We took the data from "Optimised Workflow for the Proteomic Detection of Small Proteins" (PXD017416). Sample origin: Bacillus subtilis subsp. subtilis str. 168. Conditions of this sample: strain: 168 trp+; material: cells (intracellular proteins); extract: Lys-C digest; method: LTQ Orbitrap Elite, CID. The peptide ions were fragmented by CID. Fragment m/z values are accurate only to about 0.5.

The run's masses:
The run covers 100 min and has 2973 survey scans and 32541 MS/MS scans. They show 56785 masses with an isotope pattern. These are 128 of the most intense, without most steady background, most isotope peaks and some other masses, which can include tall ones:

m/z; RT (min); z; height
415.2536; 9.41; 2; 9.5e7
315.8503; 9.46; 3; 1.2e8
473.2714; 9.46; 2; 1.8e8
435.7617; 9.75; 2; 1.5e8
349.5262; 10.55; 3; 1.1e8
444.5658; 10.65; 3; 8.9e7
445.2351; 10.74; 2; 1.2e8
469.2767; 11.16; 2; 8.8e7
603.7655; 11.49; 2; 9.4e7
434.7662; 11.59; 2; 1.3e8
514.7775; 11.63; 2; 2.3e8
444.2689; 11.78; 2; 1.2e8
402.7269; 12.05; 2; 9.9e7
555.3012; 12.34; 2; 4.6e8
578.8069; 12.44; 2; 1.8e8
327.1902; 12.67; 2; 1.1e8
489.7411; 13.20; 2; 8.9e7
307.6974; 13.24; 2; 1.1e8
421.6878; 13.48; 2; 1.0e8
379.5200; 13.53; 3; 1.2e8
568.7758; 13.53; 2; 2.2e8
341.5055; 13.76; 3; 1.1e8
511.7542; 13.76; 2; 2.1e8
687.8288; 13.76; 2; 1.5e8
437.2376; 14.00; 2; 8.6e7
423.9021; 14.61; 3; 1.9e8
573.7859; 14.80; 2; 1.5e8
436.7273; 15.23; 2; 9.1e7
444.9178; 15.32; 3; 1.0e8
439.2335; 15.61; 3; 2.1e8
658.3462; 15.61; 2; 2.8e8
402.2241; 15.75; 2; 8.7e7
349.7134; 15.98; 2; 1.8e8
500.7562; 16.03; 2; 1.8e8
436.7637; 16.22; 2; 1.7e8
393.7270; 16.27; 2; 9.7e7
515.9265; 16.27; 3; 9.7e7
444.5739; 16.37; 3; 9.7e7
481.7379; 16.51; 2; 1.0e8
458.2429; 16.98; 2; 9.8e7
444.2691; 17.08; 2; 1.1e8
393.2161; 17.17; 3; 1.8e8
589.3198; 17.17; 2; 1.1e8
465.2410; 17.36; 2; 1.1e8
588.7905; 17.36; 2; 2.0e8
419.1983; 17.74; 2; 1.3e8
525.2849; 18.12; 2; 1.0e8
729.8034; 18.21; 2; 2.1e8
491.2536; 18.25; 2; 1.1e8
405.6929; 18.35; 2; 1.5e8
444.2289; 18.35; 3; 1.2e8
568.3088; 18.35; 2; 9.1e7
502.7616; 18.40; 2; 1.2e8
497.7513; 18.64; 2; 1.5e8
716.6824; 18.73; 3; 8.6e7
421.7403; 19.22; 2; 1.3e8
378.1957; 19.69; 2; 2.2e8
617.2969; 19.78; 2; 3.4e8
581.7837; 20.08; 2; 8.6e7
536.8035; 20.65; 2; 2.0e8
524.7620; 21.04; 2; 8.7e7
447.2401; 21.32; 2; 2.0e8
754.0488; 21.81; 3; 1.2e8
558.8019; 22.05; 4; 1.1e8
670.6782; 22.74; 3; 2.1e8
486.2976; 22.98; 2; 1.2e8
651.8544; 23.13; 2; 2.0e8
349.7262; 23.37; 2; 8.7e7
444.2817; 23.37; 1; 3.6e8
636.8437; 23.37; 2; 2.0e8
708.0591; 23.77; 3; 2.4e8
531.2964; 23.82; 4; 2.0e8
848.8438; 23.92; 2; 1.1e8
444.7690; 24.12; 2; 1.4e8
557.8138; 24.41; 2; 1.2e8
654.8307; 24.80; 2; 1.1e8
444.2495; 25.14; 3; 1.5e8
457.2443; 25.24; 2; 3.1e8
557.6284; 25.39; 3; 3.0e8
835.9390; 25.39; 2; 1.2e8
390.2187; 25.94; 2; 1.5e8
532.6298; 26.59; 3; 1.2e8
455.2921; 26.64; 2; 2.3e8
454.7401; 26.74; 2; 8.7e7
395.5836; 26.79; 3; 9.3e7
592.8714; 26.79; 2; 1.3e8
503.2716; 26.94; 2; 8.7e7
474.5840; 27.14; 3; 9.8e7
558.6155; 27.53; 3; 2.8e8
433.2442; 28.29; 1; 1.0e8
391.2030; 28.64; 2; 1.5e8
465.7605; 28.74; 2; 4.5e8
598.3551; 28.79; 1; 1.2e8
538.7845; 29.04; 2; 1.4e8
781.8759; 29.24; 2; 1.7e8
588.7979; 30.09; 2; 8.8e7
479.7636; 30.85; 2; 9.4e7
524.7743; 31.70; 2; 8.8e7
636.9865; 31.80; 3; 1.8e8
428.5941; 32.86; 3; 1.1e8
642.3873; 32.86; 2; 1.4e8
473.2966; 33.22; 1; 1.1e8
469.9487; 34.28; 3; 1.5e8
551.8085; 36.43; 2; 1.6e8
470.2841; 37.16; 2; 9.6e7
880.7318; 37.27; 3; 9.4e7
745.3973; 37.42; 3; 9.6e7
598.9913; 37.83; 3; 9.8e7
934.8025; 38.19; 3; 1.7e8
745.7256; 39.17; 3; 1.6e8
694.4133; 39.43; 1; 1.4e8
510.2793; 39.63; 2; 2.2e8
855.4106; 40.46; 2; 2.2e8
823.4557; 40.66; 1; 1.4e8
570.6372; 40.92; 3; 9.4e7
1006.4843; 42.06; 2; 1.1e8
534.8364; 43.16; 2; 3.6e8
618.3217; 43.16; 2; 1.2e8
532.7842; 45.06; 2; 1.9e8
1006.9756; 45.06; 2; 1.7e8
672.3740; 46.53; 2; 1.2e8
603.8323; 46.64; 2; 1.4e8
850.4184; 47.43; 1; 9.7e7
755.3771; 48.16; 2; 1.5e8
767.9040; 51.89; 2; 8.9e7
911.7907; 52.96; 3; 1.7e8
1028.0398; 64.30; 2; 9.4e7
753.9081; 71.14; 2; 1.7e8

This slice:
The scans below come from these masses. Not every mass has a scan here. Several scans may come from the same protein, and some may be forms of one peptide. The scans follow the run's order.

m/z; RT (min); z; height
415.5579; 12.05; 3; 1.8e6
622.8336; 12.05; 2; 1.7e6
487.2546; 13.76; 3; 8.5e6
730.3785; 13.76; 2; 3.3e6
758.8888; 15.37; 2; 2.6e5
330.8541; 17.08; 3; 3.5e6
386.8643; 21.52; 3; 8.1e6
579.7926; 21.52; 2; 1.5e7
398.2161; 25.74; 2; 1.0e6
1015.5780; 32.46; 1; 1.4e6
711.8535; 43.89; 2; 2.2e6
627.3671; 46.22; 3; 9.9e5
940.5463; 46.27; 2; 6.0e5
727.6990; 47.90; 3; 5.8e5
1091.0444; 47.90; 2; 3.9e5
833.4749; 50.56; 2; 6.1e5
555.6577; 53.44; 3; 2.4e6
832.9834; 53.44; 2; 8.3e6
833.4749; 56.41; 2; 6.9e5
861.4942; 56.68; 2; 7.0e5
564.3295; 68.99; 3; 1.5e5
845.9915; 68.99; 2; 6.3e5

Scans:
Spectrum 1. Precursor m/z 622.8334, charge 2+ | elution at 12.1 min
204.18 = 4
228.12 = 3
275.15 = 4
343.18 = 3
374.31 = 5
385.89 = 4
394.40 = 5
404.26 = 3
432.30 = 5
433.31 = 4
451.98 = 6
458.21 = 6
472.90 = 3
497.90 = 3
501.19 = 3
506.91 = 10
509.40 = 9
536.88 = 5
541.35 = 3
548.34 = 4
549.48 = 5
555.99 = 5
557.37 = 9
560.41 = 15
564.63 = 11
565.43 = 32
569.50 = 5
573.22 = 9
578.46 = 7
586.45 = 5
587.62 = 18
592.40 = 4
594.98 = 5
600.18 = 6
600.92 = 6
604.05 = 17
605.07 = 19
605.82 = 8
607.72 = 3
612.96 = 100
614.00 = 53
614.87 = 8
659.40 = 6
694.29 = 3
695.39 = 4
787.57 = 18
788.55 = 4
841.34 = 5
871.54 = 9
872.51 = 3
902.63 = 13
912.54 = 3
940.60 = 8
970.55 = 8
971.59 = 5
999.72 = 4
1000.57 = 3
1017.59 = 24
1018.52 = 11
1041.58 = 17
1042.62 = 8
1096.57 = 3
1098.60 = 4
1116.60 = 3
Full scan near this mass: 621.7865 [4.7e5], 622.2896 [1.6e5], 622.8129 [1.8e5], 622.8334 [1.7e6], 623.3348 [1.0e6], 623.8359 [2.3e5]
Labelled peaks:
204.18 y2
228.12 b2
343.18 b3
394.40 y7(2+)
404.26 y4
458.21 b4
509.40 y9(2+)
560.41 y5
573.22 y10(2+)
586.45 b5
659.40 y6
787.57 y7
788.55 y7 M+1
841.34 b7
902.63 y8
912.54 a8
940.60 b8
1017.59 y9
1018.52 y9 M+1
1041.58 b9
1042.62 b9 M+1
1098.60 b10
Putative peptide: VQDDQVRVTGK, 99%

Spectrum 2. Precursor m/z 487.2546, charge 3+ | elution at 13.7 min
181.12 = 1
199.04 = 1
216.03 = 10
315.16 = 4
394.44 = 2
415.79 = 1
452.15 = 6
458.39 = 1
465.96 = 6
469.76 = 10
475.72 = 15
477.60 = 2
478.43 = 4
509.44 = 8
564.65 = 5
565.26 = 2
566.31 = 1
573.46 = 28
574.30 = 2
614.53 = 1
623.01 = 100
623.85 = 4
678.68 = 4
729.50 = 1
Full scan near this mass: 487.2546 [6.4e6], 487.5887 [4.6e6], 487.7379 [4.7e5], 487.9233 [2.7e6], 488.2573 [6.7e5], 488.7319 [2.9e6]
Labelled peaks:
216.03 b2
315.16 b3
509.44 y9(2+)
573.46 y10(2+)
623.01 y11(2+)
Putative peptide: SQVQDDQVRVTGK, 90%

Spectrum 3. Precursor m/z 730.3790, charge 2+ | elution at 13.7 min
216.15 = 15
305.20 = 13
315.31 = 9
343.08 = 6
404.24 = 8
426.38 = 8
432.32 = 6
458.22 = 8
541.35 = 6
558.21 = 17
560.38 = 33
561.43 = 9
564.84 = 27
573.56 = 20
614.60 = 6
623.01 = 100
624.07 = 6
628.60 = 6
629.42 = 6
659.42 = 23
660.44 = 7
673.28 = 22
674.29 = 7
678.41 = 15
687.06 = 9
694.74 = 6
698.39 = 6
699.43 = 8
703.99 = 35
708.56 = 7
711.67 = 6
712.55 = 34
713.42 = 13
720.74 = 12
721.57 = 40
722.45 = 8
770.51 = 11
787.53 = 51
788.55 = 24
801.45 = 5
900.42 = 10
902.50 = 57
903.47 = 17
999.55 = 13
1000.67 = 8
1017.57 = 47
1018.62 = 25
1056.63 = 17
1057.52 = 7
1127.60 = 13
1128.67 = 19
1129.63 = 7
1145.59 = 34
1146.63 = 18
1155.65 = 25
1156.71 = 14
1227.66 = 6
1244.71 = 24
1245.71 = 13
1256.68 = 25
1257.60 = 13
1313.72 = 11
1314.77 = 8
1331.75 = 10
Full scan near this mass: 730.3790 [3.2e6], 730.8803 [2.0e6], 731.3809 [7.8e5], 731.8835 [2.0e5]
Same neutral mass as scan 2, in a different charge state and at about the same time. The peaks in common include scan 2's b2, b3, y10(2+) and y11(2+).
Labelled peaks:
216.15 b2
305.20 y3
315.31 b3
404.24 y4
426.38 b4-NH3
541.35 b5-NH3
558.21 b5
560.38 y5
561.43 y5 M+1
573.56 y10(2+)
623.01 y11(2+)
659.42 y6
660.44 y6 M+1
673.28 b6
674.29 b6 M+1
687.06 y12(2+)
721.57 precursor-H2O(2+)
770.51 y7-NH3
787.53 y7
788.55 y7 M+1
801.45 b7
900.42 b8
902.50 y8
903.47 y8 M+1
999.55 y9-H2O
1000.67 y9-H2O M+1
1017.57 y9
1018.62 y9 M+1
1056.63 b9
1057.52 b9 M+1
1127.60 y10-H2O or a10
1128.67 y10-NH3
1129.63 y10-NH3 M+1
1145.59 y10
1146.63 y10 M+1
1155.65 b10
1156.71 b10 M+1
1227.66 y11-NH3
1244.71 y11
1245.71 y11 M+1
1256.68 b11
1257.60 b11 M+1
1313.72 b12
1314.77 b12 M+1
Putative peptide: SQVQDDQVRVTGK, 99%

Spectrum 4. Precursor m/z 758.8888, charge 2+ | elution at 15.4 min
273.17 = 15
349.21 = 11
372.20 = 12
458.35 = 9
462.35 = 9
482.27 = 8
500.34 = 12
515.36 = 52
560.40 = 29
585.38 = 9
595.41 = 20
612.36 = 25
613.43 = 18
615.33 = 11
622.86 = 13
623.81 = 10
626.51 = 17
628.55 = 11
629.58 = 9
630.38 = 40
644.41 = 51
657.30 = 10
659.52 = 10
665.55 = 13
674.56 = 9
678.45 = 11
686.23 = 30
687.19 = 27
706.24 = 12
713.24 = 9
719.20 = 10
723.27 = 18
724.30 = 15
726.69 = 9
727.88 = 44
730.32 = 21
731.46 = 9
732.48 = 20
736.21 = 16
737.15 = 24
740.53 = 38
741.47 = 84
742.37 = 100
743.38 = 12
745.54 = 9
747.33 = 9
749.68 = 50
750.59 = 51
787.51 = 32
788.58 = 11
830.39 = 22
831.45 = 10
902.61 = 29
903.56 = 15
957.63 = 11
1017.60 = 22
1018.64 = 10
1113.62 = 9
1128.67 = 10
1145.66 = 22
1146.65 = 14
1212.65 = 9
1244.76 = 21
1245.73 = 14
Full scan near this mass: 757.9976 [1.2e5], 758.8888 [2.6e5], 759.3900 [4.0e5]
Compared with scan 3, this peptide measures about 57.02 Da heavier. The peaks in common include that scan's y5, y6, y7, y8, y9, y10, y11 and y11(2+). Moved by the same mass: scan 3's b2 to 273.17, b3 to 372.20, b5 to 615.33, b6 to 730.32, b8 to 957.63.
Labelled peaks:
273.17 b2
372.20 b3
482.27 b4-H2O
500.34 b4
560.40 y5
615.33 b5
622.86 y11(2+)
659.52 y6
713.24 b6-NH3
730.32 b6
731.46 b6 M+1
749.68 precursor-H2O(2+)
787.51 y7
788.58 y7 M+1
830.39 a7
902.61 y8
903.56 y8 M+1
957.63 b8
1017.60 y9
1018.64 y9 M+1
1113.62 b9
1128.67 y10-NH3
1145.66 y10
1146.65 y10 M+1
1212.65 b10
1244.76 y11
1245.73 y11 M+1
Putative peptide: [Carbamidomethyl]-SQVQDDQVRVTGK, 75%

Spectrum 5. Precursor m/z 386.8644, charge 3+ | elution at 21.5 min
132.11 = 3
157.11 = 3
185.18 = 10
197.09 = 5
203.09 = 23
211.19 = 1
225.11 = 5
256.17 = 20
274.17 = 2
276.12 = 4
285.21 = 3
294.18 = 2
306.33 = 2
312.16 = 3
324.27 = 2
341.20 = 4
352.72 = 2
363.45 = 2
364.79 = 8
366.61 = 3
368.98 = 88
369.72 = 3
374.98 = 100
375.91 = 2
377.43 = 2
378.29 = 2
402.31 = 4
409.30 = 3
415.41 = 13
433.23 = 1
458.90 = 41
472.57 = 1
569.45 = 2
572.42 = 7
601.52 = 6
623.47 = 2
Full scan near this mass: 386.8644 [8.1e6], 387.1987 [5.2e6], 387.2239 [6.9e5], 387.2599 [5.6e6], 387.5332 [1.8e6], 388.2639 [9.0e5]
Labelled peaks:
225.11 b2-H2O
312.16 b3-H2O
364.79 y5(2+)
409.30 y3
415.41 y6(2+)
458.90 y7(2+)
569.45 b5-H2O
572.42 y4
Putative peptide: EISTRYDFK, 98%

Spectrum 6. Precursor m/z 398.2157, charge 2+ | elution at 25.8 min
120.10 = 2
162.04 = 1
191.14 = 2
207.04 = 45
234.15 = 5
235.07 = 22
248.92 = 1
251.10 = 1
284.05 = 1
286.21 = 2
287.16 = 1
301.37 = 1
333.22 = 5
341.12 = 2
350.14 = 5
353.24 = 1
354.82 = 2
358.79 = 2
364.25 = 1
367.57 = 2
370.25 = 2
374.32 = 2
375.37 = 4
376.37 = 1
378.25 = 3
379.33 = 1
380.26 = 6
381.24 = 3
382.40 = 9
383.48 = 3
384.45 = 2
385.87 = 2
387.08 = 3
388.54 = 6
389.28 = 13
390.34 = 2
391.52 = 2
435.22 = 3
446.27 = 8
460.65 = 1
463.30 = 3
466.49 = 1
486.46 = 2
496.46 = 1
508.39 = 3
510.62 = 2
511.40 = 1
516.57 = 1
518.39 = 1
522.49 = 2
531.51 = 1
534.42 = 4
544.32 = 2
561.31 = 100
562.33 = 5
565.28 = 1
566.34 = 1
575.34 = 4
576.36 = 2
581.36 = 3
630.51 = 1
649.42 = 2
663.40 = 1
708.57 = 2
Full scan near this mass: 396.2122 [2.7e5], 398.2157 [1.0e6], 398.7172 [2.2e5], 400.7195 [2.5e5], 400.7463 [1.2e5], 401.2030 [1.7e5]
Labelled peaks:
207.04 a2
234.15 y2
235.07 b2
333.22 y3
350.14 b3
354.82 y6(2+)
389.28 precursor-H2O(2+)
435.22 a4
446.27 y4
463.30 b4
561.31 y5
562.33 b5
Putative peptide: SFDIVSK, 99%

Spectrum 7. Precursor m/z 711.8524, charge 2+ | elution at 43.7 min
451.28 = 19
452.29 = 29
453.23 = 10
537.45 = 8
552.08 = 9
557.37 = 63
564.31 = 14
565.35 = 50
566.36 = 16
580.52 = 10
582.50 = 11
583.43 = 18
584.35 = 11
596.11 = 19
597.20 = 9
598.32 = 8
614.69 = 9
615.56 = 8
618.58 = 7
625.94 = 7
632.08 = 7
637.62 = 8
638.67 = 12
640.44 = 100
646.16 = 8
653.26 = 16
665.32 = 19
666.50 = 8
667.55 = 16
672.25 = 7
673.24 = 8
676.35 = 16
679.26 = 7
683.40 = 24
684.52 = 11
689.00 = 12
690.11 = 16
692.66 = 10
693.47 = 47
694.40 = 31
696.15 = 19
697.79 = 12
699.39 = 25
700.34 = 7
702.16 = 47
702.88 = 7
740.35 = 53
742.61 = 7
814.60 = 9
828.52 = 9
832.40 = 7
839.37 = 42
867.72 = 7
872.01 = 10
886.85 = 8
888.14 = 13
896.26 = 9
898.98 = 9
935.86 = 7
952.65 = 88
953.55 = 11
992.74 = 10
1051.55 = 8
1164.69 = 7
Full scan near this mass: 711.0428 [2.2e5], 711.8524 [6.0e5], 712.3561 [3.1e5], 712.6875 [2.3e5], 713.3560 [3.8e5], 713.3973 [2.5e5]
Labelled peaks:
584.35 b5
653.26 y5
665.32 b6-H2O
666.50 b6-H2O M+1
683.40 b6
684.52 b6 M+1
702.88 precursor-H2O(2+)
740.35 y6
839.37 y7
952.65 y8
953.55 y8 M+1
1051.55 y9
1164.69 y10
Putative peptide: EELVLVSDDEFK, 99%

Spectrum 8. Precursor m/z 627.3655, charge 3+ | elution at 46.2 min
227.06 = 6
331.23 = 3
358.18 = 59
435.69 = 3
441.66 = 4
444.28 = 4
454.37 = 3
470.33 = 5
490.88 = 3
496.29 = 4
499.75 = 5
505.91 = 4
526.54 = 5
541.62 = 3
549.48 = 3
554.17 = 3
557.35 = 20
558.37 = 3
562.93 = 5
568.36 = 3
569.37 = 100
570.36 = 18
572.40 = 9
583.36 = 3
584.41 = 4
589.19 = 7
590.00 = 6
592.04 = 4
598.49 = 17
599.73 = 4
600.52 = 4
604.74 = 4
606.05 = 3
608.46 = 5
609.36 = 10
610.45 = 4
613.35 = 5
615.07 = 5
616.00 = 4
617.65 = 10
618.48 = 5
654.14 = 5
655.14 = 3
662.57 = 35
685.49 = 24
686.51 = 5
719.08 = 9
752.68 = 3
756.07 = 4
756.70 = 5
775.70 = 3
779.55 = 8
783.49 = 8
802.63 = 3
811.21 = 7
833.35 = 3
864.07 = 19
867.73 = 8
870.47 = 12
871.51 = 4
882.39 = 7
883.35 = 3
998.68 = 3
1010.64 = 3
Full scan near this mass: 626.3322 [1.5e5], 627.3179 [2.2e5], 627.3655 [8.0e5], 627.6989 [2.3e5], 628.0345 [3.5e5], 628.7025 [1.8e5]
Labelled peaks:
331.23 y3
505.91 b9(2+)
549.48 y10(2+)
557.35 b5
558.37 b5 M+1
562.93 b10(2+)
572.40 y5
598.49 b11(2+)
662.57 y12(2+)
685.49 y6
686.51 y6 M+1
719.08 y13(2+) or b13(2+)
867.73 b16(2+)
870.47 y8
871.51 y8 M+1
998.68 y9
1010.64 b9
Putative peptide: SKVELPEVQNAIQIALK, 99%

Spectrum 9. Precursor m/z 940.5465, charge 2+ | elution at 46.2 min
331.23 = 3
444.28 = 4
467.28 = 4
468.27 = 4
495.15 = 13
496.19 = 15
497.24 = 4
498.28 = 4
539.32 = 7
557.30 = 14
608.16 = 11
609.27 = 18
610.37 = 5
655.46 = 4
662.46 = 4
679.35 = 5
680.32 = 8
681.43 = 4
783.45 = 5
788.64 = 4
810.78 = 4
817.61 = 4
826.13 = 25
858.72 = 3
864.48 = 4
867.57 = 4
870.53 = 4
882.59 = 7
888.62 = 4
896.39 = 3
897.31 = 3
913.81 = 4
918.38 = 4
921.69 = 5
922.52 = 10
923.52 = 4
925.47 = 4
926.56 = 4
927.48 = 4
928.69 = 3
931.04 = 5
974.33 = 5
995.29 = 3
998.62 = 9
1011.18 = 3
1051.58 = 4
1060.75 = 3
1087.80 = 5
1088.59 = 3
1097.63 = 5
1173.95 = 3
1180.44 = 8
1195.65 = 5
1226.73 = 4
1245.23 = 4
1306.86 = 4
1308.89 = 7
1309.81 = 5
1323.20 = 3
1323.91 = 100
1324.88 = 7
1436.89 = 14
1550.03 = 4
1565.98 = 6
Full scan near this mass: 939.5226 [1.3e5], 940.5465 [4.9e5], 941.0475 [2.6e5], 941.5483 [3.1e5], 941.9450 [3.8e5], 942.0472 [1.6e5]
The same neutral mass as scan 8, in a different charge state and at about the same time. Shared peaks include scan 8's b5, y3, y8, y9 and y12(2+).
Labelled peaks:
331.23 y3
539.32 b5-H2O
557.30 b5
662.46 y12(2+)
783.45 b7
864.48 b8-H2O
870.53 y8
882.59 b8
998.62 y9
1097.63 y10
1195.65 b11
1226.73 y11
1306.86 y12-NH3
1308.89 b12
1309.81 b12 M+1
1323.91 y12
1324.88 y12 M+1
1436.89 y13
1550.03 b14
1565.98 y14
Putative peptide: SKVELPEVQNAIQIALK, 99%

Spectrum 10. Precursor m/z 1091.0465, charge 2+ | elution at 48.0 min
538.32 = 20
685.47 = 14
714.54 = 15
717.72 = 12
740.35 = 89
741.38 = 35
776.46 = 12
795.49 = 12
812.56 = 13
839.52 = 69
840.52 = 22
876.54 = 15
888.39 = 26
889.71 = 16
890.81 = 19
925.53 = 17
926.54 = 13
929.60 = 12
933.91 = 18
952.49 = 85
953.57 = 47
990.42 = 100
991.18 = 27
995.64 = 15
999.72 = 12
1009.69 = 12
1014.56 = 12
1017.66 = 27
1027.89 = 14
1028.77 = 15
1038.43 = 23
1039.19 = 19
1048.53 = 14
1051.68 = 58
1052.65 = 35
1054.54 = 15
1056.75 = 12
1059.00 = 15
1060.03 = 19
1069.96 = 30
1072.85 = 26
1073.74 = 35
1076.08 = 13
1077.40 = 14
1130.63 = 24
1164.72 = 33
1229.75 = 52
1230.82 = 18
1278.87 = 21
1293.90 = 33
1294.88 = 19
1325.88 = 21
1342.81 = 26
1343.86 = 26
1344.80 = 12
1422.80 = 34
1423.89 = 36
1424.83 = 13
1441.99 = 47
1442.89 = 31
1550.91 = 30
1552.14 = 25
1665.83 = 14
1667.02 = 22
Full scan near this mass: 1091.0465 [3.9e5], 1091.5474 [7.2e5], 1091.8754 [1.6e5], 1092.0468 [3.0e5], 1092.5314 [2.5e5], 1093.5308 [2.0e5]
Compared with scan 7, this peptide measures about 758.39 Da heavier. Shared peaks include scan 7's y6, y7, y8, y9 and y10. Shifted by that mass: that scan's b5 to 1342.81 (b12 here), b6 to 1441.99 (b13 here).
Labelled peaks:
538.32 y4
740.35 y6
741.38 y6 M+1
839.52 y7
840.52 y7 M+1
888.39 b8
952.49 y8
953.57 y8 M+1
990.42 y17(2+)
1017.66 b9
1051.68 y9
1052.65 y9 M+1
1130.63 b10
1164.72 y10
1229.75 b11
1230.82 b11 M+1
1293.90 y11
1294.88 y11 M+1
1325.88 b12-NH3
1342.81 b12
1343.86 b12 M+1
1422.80 y12
1423.89 b13-H2O
1441.99 b13
1442.89 b13 M+1
1550.91 y13
1665.83 y14
Putative peptide: SDISLDKEELVLVSDDEFK, 99%

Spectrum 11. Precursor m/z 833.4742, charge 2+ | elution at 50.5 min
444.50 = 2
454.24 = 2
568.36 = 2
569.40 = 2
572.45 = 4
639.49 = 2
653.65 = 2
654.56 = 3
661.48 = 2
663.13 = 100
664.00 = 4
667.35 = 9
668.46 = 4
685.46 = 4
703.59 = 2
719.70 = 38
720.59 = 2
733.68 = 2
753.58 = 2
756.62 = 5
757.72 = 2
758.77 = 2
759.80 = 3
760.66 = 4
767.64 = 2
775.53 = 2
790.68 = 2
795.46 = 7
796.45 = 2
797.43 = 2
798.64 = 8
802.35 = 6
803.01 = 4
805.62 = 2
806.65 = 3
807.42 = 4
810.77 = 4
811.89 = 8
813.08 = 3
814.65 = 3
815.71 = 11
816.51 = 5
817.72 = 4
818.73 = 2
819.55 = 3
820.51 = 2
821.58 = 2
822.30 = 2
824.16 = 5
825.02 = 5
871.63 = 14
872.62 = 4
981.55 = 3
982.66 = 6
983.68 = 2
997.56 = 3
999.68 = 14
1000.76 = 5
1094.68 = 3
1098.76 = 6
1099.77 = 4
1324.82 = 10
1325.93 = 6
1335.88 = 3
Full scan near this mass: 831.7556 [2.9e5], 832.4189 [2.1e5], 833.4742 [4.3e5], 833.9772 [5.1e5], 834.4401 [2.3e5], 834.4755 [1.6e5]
Compared with scan 9, this peptide measures about 214.14 Da lighter. Shifted by that mass: that scan's b11 to 981.55 (b9 here), b12 to 1094.68 (b10 here), b14 to 1335.88 (b12 here).
Labelled peaks:
568.36 b5
572.45 y5
639.49 a6
663.13 y12(2+)
667.35 b6
685.46 y6
719.70 y13(2+)
756.62 y7
757.72 y7 M+1
795.46 b7
796.45 b7 M+1
871.63 y8
872.62 y8 M+1
981.55 b9
982.66 y9-NH3
983.68 y9-NH3 M+1
999.68 y9
1000.76 y9 M+1
1094.68 b10
1098.76 y10
1099.77 y10 M+1
1324.82 y12
1325.93 y12 M+1
1335.88 b12
Putative peptide: VELPEVQN[Deamidated]AIQIALK, 95%

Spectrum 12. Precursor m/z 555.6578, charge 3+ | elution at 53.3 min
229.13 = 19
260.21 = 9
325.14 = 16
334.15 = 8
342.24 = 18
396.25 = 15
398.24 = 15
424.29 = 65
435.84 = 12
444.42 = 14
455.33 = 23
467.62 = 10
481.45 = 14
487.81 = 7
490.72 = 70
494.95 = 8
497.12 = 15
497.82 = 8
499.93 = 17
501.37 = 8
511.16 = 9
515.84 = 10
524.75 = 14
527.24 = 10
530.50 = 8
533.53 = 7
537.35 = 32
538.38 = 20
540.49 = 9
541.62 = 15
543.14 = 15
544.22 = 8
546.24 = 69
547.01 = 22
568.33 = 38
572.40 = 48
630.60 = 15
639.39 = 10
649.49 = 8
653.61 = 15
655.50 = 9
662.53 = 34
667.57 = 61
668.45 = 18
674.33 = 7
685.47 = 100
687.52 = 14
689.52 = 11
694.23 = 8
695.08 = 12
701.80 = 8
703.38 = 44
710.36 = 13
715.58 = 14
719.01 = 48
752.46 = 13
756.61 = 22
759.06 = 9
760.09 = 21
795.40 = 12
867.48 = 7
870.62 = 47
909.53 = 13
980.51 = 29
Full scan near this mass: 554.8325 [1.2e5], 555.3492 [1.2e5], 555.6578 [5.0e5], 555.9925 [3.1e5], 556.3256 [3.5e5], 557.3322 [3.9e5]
Against scan 11, this peptide measures about 0.98 Da lighter. Recurring here: that scan's b5, b7, y5, y6 and y7.
Labelled peaks:
229.13 b2
260.21 y2
342.24 b3
398.24 b7(2+)
435.84 y8(2+)
444.42 y4
455.33 b8(2+)
490.72 b9(2+)
499.93 y9(2+)
568.33 b5
572.40 y5
639.39 a6
662.53 y12(2+)
685.47 y6
703.38 b13(2+)
719.01 y13(2+)
756.61 y7
760.09 b14(2+)
795.40 b7
870.62 y8
909.53 b8
980.51 b9
Putative peptide: VELPEVQNAIQIALK, 99%

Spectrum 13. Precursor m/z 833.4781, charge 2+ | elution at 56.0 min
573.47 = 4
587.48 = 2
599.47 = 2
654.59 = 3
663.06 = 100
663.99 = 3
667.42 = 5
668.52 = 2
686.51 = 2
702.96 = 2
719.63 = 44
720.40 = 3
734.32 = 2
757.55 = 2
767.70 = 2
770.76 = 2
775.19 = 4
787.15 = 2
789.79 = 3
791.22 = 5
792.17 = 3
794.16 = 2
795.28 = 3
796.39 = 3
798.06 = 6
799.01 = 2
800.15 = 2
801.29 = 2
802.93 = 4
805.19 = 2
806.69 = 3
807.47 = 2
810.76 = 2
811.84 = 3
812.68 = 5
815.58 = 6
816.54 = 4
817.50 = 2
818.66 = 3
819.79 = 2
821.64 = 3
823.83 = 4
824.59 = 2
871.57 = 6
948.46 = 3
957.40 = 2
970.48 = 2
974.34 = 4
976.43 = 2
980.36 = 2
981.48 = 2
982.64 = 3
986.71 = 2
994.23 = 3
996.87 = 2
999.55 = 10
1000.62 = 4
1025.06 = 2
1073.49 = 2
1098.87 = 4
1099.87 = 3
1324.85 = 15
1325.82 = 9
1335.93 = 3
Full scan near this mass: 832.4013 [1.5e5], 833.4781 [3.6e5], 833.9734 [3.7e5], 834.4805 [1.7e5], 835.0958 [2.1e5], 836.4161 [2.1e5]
The same precursor as scan 11, but 5 min later. A modification may sit on another residue here, which would move the fragments between the two sites. The peaks in common include scan 11's b6, y8, y9, y12, y12(2+) and y13(2+).
Labelled peaks:
573.47 y5
663.06 y12(2+)
667.42 b6
686.51 y6
719.63 y13(2+)
757.55 y7
871.57 y8
982.64 y9-NH3
999.55 y9
1000.62 y9 M+1
1324.85 y12
1325.82 y12 M+1
Putative peptide: VELPEVQNAIQ[Deamidated]IALK, 95%

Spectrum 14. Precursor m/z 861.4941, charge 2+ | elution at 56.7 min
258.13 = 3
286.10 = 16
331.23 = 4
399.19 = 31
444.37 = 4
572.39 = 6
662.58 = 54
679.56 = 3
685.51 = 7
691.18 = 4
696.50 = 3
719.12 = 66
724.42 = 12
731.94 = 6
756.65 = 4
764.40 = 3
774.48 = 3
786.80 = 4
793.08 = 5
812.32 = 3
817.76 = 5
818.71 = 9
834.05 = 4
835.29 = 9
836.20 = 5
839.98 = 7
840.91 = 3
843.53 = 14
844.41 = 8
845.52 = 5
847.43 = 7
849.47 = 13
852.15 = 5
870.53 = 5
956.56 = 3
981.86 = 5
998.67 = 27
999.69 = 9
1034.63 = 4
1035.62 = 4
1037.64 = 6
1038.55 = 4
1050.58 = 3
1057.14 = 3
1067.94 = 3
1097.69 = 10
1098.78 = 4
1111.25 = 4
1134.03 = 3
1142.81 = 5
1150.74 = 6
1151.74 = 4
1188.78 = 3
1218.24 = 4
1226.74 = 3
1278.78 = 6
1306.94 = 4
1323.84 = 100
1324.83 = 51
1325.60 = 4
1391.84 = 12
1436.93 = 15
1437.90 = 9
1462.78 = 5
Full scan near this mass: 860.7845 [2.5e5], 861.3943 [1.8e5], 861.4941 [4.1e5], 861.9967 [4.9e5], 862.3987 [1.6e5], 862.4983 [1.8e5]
Labelled peaks:
258.13 a2
286.10 b2
331.23 y3
399.19 b3
444.37 y4
572.39 y5
662.58 y12(2+)
685.51 y6
696.50 a6
719.12 y13(2+)
724.42 b6
756.65 y7
870.53 y8
998.67 y9
999.69 y9 M+1
1037.64 b9
1038.55 b9 M+1
1097.69 y10
1098.78 y10 M+1
1150.74 b10
1151.74 b10 M+1
1226.74 y11
1278.78 b11
1323.84 y12
1324.83 y12 M+1
1391.84 b12
1436.93 y13
1437.90 y13 M+1
1462.78 b13
Putative peptide: [Carbamidomethyl]-VELPEVQNAIQIALK, 45% / VE[Carbamidomethyl]LPEVQNAIQIALK, 25%
Too few site-determining ions to place the modification firmly.

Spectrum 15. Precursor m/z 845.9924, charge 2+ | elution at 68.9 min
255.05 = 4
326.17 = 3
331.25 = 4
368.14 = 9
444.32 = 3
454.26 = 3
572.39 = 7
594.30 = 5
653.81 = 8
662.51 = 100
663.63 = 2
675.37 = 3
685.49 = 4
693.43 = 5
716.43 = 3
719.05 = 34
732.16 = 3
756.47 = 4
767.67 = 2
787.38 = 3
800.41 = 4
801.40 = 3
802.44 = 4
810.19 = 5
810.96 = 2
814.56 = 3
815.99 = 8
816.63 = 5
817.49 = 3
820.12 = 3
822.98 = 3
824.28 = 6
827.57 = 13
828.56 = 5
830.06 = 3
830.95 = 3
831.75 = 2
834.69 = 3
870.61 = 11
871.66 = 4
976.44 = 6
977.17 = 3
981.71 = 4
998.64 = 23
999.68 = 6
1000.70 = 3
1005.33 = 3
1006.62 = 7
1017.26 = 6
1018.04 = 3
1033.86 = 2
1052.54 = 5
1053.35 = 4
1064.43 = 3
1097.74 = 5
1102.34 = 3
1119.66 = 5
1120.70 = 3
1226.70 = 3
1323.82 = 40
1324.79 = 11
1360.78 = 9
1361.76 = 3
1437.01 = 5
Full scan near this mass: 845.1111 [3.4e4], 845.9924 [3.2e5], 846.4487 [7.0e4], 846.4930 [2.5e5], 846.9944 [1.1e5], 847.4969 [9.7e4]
Against scan 12, this peptide measures about 26.02 Da heavier. Recurring here: that scan's y4, y5, y6, y7, y8, y12(2+) and y13(2+). Moved by the same mass: that scan's b2 to 255.05, b3 to 368.14, b5 to 594.30, b9 to 1006.62.
Labelled peaks:
255.05 b2
331.25 y3
368.14 b3
444.32 y4
572.39 y5
594.30 b5
653.81 y12-H2O(2+) or y12-NH3(2+)
662.51 y12(2+)
675.37 b6-H2O
685.49 y6
693.43 b6
719.05 y13(2+)
756.47 y7
870.61 y8
871.66 y8 M+1
981.71 y9-NH3
998.64 y9
999.68 y9 M+1
1006.62 b9
1097.74 y10
1119.66 b10
1120.70 b10 M+1
1226.70 y11
1323.82 y12
1324.79 y12 M+1
1360.78 b12
1361.76 b12 M+1
1437.01 y13
Putative peptide: [Delta:H(2)C(2)]-VELPEVQNAIQIALK, 85%

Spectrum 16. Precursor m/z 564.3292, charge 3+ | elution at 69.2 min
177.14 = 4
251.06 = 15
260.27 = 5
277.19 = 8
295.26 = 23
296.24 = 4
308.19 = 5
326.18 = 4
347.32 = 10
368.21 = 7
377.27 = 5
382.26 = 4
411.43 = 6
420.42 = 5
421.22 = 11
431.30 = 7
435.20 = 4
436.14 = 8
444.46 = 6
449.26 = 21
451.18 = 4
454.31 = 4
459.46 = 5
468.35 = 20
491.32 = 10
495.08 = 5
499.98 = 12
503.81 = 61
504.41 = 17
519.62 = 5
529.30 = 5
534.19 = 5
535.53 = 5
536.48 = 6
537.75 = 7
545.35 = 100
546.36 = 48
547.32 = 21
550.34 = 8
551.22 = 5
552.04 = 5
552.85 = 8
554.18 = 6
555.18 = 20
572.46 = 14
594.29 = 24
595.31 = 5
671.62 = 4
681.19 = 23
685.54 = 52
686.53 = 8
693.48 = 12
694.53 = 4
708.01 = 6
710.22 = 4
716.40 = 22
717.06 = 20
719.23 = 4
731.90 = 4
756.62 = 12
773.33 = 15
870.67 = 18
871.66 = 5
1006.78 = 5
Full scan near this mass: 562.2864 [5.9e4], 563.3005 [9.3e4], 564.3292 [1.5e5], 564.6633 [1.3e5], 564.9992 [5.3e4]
The same neutral mass as scan 15, in a different charge state and at about the same time. Shared peaks include that scan's b5, b6, y4, y5, y6, y7, y8 and y13(2+).
Labelled peaks:
260.27 y2
347.32 b6(2+)
368.21 b3
411.43 b7(2+)
444.46 y4
468.35 b8(2+)
499.98 y9(2+)
503.81 b9(2+)
572.46 y5
594.29 b5
595.31 b5 M+1
681.19 b12(2+)
685.54 y6
686.53 y6 M+1
693.48 b6
694.53 b6 M+1
716.40 b13(2+)
719.23 y13(2+)
756.62 y7
773.33 b14(2+)
870.67 y8
871.66 y8 M+1
Putative peptide: [Delta:H(2)C(2)]-VELPEVQNAIQIALK, 80%

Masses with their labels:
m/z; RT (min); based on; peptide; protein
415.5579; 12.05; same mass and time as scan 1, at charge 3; VQDDQVRVTGK; yitK
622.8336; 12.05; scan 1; VQDDQVRVTGK; yitK
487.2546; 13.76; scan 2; SQVQDDQVRVTGK; yitK
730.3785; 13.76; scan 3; SQVQDDQVRVTGK; yitK
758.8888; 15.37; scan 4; [Carbamidomethyl]-SQVQDDQVRVTGK (uncertain); yitK, if the peptide is right
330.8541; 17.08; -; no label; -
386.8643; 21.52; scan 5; EISTRYDFK; yitK
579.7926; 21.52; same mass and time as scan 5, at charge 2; EISTRYDFK; yitK
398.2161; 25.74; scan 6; SFDIVSK; yitK
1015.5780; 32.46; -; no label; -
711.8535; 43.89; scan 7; EELVLVSDDEFK; yitK
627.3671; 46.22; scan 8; SKVELPEVQNAIQIALK; yitK
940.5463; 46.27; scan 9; SKVELPEVQNAIQIALK; yitK
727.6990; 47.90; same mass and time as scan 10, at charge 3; SDISLDKEELVLVSDDEFK; yitK
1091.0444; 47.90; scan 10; SDISLDKEELVLVSDDEFK; yitK
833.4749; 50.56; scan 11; VELPEVQN[Deamidated]AIQIALK; yitK
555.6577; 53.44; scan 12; VELPEVQNAIQIALK; yitK
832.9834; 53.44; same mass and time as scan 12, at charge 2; VELPEVQNAIQIALK; yitK
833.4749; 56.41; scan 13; VELPEVQNAIQ[Deamidated]IALK; yitK
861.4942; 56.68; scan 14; [Carbamidomethyl]-VELPEVQNAIQIALK (only a guess); yitK, if the peptide is right
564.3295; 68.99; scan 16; [Delta:H(2)C(2)]-VELPEVQNAIQIALK (uncertain); yitK, if the peptide is right
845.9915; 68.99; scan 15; [Delta:H(2)C(2)]-VELPEVQNAIQIALK; yitK

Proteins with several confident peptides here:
- Scans 1, 2, 3, 5, 6, 7, 8, 9, 10, 11, 12, 13 and 15: 8 peptides of Nucleotide-binding protein BSU11020 (yitK, O06746). These scans cover residues 6-36, 40-58 and 124-136 of its 163 residues. Scans 4, 14 and 16 may belong here too.